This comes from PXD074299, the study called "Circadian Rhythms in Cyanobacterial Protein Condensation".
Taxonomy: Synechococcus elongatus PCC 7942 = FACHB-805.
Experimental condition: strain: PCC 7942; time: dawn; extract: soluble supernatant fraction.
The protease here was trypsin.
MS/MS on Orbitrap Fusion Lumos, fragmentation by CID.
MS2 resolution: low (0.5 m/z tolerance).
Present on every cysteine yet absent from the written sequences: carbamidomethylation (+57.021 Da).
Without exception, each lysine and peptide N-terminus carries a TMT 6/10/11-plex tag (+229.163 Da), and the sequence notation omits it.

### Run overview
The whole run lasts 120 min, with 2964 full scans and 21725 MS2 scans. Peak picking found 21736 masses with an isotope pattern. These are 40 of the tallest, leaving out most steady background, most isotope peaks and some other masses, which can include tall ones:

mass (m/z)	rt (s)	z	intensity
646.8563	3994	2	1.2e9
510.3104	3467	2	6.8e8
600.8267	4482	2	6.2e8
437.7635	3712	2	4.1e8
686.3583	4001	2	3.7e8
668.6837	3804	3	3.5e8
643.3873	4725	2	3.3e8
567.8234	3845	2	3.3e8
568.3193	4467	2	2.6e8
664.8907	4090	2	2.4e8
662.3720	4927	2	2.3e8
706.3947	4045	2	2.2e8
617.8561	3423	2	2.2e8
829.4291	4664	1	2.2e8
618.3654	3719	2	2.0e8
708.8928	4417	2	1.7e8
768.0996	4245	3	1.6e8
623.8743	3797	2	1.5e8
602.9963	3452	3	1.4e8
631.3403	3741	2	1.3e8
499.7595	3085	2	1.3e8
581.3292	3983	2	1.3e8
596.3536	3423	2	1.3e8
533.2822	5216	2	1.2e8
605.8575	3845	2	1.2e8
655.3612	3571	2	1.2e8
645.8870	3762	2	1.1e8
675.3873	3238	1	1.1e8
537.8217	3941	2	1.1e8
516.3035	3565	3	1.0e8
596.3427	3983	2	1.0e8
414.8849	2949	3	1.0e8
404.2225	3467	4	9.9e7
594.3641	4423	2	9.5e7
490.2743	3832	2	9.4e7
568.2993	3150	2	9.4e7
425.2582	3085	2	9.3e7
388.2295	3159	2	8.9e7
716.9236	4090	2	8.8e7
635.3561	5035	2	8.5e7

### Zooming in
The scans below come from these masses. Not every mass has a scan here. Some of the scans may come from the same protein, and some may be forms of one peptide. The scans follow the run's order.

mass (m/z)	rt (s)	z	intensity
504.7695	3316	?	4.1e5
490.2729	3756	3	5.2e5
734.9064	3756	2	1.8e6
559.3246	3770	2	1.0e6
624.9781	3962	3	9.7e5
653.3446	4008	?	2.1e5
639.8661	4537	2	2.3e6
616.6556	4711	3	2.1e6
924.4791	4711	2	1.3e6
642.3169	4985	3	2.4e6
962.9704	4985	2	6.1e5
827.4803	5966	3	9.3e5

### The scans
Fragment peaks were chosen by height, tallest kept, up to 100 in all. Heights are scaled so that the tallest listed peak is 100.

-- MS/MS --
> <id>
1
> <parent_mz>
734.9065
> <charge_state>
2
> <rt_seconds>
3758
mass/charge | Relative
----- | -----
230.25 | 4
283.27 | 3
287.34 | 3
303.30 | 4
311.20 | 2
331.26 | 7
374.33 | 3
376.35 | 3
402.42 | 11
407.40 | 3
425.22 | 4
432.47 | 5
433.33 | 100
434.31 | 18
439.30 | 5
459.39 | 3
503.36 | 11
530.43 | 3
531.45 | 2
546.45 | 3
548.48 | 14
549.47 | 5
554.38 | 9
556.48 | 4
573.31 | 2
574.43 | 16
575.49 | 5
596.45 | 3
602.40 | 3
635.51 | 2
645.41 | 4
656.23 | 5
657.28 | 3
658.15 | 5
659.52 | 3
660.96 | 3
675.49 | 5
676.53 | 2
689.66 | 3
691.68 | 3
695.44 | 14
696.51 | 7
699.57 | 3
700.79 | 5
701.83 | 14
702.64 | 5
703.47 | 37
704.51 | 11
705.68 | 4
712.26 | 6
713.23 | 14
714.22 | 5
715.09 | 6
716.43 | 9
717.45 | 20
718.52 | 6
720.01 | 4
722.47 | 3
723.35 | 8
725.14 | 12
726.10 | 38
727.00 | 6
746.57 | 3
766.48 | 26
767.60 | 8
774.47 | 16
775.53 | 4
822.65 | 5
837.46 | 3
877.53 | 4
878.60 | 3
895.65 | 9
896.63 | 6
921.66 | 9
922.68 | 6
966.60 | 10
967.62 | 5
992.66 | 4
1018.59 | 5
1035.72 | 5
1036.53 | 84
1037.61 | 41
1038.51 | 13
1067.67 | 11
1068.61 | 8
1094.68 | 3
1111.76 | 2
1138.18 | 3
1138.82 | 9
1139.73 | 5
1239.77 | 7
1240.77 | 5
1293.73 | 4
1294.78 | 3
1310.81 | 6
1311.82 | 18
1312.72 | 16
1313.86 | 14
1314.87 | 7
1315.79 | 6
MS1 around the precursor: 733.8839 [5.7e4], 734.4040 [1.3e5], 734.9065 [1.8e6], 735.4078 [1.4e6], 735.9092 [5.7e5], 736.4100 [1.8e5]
First choice: TATAEAFDGK (secure, 99%)
Fragment annotation:
ion	m/z
a1	303.30
b1	331.26
a2	374.33
y1	376.35
b2	402.42
y2	433.33
y2 iso1	434.31
b3	503.36
y3-H2O	530.43
a4	546.45
y3	548.48
y3 iso1	549.47
b4-H2O	556.48
b4	574.43
b4 iso1	575.49
a5	675.49
y4	695.44
y4 iso1	696.51
b5	703.47
b5 iso1	704.51
precursor-H2O++	726.10
y5	766.48
y5 iso1	767.60
b6	774.47
b6 iso1	775.53
y6-H2O	877.53
y6	895.65
y6 iso1	896.63
b7	921.66
b7 iso1	922.68
y7	966.60
y7 iso1	967.62
b8-H2O	1018.59
b8	1036.53
b8 iso1	1037.61
y8	1067.67
y8 iso1	1068.61
y9	1138.82
y9 iso1	1139.73

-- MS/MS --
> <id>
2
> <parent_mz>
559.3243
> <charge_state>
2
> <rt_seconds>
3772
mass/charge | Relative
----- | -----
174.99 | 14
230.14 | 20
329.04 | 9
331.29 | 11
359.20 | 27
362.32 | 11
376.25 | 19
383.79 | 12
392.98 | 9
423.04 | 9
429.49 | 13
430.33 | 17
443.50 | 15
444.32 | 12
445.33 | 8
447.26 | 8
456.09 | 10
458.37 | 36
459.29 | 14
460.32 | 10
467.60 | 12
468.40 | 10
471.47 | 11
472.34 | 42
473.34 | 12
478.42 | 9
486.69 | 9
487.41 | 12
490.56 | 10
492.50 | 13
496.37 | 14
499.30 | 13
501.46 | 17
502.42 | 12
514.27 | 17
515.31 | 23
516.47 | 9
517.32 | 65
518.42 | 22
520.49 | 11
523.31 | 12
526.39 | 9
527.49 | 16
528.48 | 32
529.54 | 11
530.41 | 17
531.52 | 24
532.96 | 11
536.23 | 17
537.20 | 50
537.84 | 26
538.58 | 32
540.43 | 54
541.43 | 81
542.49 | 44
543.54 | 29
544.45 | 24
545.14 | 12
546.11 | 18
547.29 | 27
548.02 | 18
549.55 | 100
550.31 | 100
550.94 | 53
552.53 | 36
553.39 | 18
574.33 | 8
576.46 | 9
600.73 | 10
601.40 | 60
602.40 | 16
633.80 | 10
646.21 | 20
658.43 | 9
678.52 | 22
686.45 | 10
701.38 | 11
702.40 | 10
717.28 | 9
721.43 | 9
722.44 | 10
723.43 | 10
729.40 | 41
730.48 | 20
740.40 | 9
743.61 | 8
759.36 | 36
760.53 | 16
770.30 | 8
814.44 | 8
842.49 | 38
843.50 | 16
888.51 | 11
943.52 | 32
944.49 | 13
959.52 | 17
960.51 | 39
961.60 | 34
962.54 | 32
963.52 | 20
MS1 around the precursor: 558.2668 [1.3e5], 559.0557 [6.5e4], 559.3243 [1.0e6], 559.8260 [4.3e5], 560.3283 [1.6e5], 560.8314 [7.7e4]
First choice: ELEGALTR (secure, 99%)
Fragment annotation:
ion	m/z
a1	331.29
b1	359.20
y4	460.32
b2	472.34
b2 iso1	473.34
y5-H2O	499.30
y5	517.32
y5 iso1	518.42
precursor-H2O++	550.31
b3	601.40
b3 iso1	602.40
b4	658.43
b5	729.40
b5 iso1	730.48
y7	759.36
y7 iso1	760.53
b6	842.49
b6 iso1	843.50
b7	943.52
b7 iso1	944.49

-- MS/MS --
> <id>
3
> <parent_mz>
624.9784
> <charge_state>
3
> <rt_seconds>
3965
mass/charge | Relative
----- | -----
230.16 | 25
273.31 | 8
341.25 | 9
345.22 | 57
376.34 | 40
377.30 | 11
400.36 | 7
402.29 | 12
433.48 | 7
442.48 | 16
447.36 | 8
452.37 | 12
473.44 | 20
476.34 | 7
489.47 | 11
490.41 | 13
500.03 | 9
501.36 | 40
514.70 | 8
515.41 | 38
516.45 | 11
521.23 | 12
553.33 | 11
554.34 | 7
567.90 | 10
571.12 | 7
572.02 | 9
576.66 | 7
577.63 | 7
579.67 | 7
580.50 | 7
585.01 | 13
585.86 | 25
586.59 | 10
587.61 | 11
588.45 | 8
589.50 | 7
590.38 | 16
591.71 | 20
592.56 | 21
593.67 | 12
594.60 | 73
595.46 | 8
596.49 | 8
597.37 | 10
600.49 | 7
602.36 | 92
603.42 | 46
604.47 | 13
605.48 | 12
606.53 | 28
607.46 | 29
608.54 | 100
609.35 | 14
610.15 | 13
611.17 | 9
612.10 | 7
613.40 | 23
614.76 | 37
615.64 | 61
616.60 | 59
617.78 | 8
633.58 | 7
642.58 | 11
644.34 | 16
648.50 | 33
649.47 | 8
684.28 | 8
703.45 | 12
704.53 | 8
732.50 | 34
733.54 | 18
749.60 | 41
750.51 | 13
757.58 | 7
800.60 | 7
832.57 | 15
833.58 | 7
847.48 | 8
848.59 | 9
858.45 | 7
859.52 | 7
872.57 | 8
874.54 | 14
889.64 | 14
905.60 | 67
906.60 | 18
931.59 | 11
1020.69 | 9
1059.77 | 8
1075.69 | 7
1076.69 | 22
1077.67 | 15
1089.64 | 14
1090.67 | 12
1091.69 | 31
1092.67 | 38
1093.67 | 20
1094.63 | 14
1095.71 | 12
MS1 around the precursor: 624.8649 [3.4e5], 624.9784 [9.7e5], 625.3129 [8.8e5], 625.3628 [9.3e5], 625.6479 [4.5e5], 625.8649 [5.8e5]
First choice: WHQSDTGELTWQR (probable, 90%)
Fragment annotation:
ion	m/z
b3++	341.25
b5++	442.48
b7++	521.23
b2 or y9++	553.33
b8++	585.86
y4	590.38
b9++	642.58
y5	703.45
y6	832.57
y6 iso1	833.58
y7	889.64

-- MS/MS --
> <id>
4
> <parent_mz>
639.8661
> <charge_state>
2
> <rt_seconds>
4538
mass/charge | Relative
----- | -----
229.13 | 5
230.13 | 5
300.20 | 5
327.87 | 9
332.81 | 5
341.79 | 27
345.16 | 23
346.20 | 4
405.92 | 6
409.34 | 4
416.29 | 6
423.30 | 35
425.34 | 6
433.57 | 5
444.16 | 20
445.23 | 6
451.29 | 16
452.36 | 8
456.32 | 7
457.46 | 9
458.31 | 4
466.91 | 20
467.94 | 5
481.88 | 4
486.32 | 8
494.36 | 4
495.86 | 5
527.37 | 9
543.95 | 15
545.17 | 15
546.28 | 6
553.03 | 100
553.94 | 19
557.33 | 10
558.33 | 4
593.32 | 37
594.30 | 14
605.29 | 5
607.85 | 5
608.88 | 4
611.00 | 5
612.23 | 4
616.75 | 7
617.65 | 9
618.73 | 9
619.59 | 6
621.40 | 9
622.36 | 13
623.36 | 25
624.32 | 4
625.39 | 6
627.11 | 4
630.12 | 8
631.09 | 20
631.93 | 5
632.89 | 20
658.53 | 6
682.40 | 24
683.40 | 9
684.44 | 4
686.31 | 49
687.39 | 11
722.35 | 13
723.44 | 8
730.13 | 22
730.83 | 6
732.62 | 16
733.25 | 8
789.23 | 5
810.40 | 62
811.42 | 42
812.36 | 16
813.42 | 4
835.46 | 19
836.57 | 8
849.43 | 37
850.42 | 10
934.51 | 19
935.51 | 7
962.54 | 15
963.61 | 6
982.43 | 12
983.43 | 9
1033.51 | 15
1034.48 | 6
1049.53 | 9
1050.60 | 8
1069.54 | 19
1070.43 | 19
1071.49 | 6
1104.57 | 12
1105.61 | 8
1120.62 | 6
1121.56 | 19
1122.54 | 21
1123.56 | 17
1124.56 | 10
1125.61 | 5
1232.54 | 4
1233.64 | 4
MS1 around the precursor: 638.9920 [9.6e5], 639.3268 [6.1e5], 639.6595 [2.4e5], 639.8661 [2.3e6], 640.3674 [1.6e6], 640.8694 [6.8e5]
First choice: DVIEYIAAR (secure, 99%)
Fragment annotation:
ion	m/z
y2-NH3	229.13
y3-NH3	300.20
b1	345.16
a2	416.29
b2	444.16
b2 iso1	445.23
b3	557.33
b3 iso1	558.33
y5	593.32
y5 iso1	594.30
precursor-H2O++	631.09
b4	686.31
b4 iso1	687.39
y6	722.35
y6 iso1	723.44
y7	835.46
y7 iso1	836.57
b5	849.43
b5 iso1	850.42
y8	934.51
y8 iso1	935.51
b6	962.54
b6 iso1	963.61
b7	1033.51
b7 iso1	1034.48
b8	1104.57
b8 iso1	1105.61

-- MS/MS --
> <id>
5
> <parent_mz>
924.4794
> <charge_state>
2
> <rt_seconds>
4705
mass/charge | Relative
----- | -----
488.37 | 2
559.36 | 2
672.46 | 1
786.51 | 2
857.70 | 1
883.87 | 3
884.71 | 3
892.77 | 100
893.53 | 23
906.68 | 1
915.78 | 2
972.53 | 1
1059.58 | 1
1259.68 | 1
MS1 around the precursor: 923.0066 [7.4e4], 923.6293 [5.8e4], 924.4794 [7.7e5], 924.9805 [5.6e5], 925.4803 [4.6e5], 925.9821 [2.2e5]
First choice: EEALNWSLSGPM(+15.99)LR (probable, 90%)
Fragment annotation:
ion	m/z
b3	559.36
b4	672.46
b5	786.51
b6	972.53
b7	1059.58
b9	1259.68

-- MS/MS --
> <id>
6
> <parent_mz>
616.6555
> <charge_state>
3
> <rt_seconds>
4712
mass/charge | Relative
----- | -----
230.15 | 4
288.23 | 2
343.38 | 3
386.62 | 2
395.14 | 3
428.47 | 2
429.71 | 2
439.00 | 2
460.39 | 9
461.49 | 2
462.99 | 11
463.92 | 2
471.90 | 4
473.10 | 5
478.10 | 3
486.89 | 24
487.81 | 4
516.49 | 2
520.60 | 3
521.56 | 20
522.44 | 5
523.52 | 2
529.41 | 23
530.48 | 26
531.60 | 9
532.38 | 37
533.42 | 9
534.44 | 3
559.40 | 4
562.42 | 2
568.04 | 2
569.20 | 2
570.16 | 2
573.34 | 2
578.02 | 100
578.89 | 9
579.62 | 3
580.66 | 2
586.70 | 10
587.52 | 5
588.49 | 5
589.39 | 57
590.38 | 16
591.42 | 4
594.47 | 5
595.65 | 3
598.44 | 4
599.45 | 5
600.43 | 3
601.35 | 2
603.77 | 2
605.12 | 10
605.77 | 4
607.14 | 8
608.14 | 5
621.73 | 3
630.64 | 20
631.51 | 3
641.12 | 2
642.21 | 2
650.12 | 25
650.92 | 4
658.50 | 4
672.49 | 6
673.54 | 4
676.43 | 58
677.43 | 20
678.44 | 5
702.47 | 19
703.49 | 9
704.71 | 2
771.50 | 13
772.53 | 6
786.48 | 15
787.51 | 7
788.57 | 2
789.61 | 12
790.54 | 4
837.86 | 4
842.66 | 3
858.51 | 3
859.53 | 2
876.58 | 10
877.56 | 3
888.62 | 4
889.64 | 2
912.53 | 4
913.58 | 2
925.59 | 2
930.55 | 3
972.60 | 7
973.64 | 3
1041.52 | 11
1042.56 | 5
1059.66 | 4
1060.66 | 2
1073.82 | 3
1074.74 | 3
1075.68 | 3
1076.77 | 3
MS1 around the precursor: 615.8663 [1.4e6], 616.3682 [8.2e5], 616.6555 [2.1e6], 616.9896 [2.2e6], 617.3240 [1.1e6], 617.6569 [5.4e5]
Same neutral mass as scan 5, at another charge and at about the same time. Shared peaks include that scan's b3, b4, b5, b6 and b7.
First choice: EEALNWSLSGPM(+15.99)LR (secure, 99%)
Fragment annotation:
ion	m/z
y2	288.23
a2	460.39
b6++	486.89
b7-H2O++	521.56
b7++	530.48
y4	532.38
y4 iso1	533.42
b3	559.40
b8-H2O++	578.02
b8++	586.70
y5	589.39
y5 iso1	590.38
b9++	630.64
b10-H2O++	650.12
b4	672.49
y6	676.43
y6 iso1	677.43
y7-H2O	771.50
y7-H2O iso1	772.53
b5	786.48
b5 iso1	787.51
y7	789.61
y7 iso1	790.54
y8	876.58
y8 iso1	877.56
b6	972.60
b6 iso1	973.64
b7	1059.66
b7 iso1	1060.66

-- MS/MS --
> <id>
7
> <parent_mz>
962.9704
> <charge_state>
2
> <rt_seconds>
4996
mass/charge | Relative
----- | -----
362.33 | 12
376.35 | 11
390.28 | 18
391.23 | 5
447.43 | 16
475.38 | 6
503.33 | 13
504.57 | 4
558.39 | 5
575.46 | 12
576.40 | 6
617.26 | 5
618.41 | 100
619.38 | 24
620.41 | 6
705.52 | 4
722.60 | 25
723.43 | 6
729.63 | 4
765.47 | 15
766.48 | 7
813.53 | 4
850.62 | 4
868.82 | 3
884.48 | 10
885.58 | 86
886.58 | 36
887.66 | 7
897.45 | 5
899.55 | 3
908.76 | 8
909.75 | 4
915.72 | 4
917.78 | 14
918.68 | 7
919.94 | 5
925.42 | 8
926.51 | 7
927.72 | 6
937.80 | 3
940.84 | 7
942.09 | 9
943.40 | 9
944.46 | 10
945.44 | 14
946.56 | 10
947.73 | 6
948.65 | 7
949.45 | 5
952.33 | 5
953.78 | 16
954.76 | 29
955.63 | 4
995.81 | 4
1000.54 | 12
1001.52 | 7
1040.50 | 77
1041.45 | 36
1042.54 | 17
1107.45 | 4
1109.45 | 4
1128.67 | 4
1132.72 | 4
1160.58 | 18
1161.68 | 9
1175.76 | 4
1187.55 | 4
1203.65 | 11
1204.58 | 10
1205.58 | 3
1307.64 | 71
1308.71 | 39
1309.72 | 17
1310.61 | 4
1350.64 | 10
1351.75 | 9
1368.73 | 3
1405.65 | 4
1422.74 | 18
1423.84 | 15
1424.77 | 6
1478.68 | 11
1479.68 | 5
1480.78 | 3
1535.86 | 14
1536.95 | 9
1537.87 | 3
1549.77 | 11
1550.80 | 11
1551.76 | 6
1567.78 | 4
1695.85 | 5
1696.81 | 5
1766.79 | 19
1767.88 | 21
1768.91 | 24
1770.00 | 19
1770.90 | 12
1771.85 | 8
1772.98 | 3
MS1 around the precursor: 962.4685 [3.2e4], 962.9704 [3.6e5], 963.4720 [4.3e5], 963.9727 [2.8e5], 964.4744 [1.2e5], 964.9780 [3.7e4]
First choice: CIDFCDYFQAK (secure, 99%)
Fragment annotation:
ion	m/z
a1	362.33
y1	376.35
b1	390.28
b1 iso1	391.23
y2	447.43
a2	475.38
b2	503.33
y3-NH3	558.39
y3	575.46
y3 iso1	576.40
b3	618.41
b3 iso1	619.38
y4-NH3	705.52
y4	722.60
y4 iso1	723.43
b4	765.47
b4 iso1	766.48
y5	885.58
y5 iso1	886.58
a5	897.45
b5	925.42
y6	1000.54
y6 iso1	1001.52
b6	1040.50
b6 iso1	1041.45
y7	1160.58
y7 iso1	1161.68
b7	1203.65
b7 iso1	1204.58
y8	1307.64
y8 iso1	1308.71
b8	1350.64
b8 iso1	1351.75
y9-NH3	1405.65
y9	1422.74
y9 iso1	1423.84
b9	1478.68
b9 iso1	1479.68
y10	1535.86
y10 iso1	1536.95
b10	1549.77
b10 iso1	1550.80

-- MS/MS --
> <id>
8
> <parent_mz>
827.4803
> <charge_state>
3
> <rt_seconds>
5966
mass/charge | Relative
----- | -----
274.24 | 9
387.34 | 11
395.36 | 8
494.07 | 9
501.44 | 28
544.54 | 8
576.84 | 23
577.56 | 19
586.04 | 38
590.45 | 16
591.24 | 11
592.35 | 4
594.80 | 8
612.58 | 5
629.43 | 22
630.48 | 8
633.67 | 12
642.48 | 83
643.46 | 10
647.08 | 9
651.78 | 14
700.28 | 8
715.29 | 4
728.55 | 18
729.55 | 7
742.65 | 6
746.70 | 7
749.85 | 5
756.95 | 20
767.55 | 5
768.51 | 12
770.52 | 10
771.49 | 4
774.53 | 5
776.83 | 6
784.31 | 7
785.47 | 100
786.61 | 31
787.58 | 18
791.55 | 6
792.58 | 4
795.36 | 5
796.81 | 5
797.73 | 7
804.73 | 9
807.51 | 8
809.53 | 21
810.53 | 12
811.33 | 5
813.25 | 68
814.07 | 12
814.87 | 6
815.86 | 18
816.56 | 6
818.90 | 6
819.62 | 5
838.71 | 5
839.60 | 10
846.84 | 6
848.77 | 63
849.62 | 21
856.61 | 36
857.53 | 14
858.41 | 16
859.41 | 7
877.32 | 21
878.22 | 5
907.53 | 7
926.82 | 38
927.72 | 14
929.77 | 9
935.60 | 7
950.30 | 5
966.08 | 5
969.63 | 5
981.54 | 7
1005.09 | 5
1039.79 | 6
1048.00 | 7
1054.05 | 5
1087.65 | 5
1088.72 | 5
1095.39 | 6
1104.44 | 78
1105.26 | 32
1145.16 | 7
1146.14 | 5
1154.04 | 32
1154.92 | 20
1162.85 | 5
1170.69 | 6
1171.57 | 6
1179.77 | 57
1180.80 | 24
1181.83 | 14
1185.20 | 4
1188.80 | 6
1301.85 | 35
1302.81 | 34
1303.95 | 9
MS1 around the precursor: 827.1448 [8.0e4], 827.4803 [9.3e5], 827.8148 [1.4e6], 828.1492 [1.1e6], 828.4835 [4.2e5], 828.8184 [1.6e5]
First choice: LEDGTLAGTTLPLLAGVQNLVR (secure, 99%)
Fragment annotation:
ion	m/z
y2	274.24
y3	387.34
y4	501.44
b9++	544.54
y11++	590.45
y5	629.43
y5 iso1	630.48
b11-H2O++	642.48
y12++	647.08
b11++	651.78
y6	728.55
y6 iso1	729.55
y7-NH3	768.51
y7	785.47
y7 iso1	786.61
b14++	813.25
b15-H2O++ or y8-NH3	839.60
b15++	848.77
y8	856.61
y8 iso1	857.53
b6	858.41
b6 iso1	859.41
b16++	877.32
b17++	926.82
y9	969.63
y20++	1005.09
b9	1087.65
b20++	1104.44
b21++	1154.04
b10-H2O	1170.69
b10-H2O iso1	1171.57
y11	1179.77
y11 iso1	1180.80
b10	1188.80
b11	1301.85
b11 iso1	1302.81

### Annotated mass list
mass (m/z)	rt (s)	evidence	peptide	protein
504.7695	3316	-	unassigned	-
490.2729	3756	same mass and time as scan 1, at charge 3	TATAEAFDGK	dnaA
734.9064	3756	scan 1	TATAEAFDGK	dnaA
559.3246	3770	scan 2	ELEGALTR	dnaA
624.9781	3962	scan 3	WHQSDTGELTWQR	Putative N-acetylglucosamine-6-phosphate deacetylase (Q8GMR2)
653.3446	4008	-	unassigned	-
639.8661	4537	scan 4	DVIEYIAAR	dnaA
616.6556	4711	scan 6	EEALNWSLSGPM(+15.99)LR	ndhH
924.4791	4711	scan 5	EEALNWSLSGPM(+15.99)LR	ndhH
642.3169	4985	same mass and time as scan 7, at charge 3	CIDFCDYFQAK	ndhH
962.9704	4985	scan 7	CIDFCDYFQAK	ndhH
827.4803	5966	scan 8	LEDGTLAGTTLPLLAGVQNLVR	Putative N-acetylglucosamine-6-phosphate deacetylase (Q8GMR2)

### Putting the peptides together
- Scans 1, 2 and 4: 3 peptides of Chromosomal replication initiator protein DnaA (dnaA, Q31P89). These scans cover residues 51-60, 333-341 and 348-355 of its 482 residues.
- Scans 3 and 8: 2 peptides of Putative N-acetylglucosamine-6-phosphate deacetylase (sek0030, Q8GMR2). These scans cover residues 315-336 and 379-391 of its 404 residues.
- Scans 5, 6 and 7: 2 peptides of NAD(P)H-quinone oxidoreductase subunit H (ndhH, Q31ME6). These scans cover residues 176-186 and 213-226 of its 394 residues.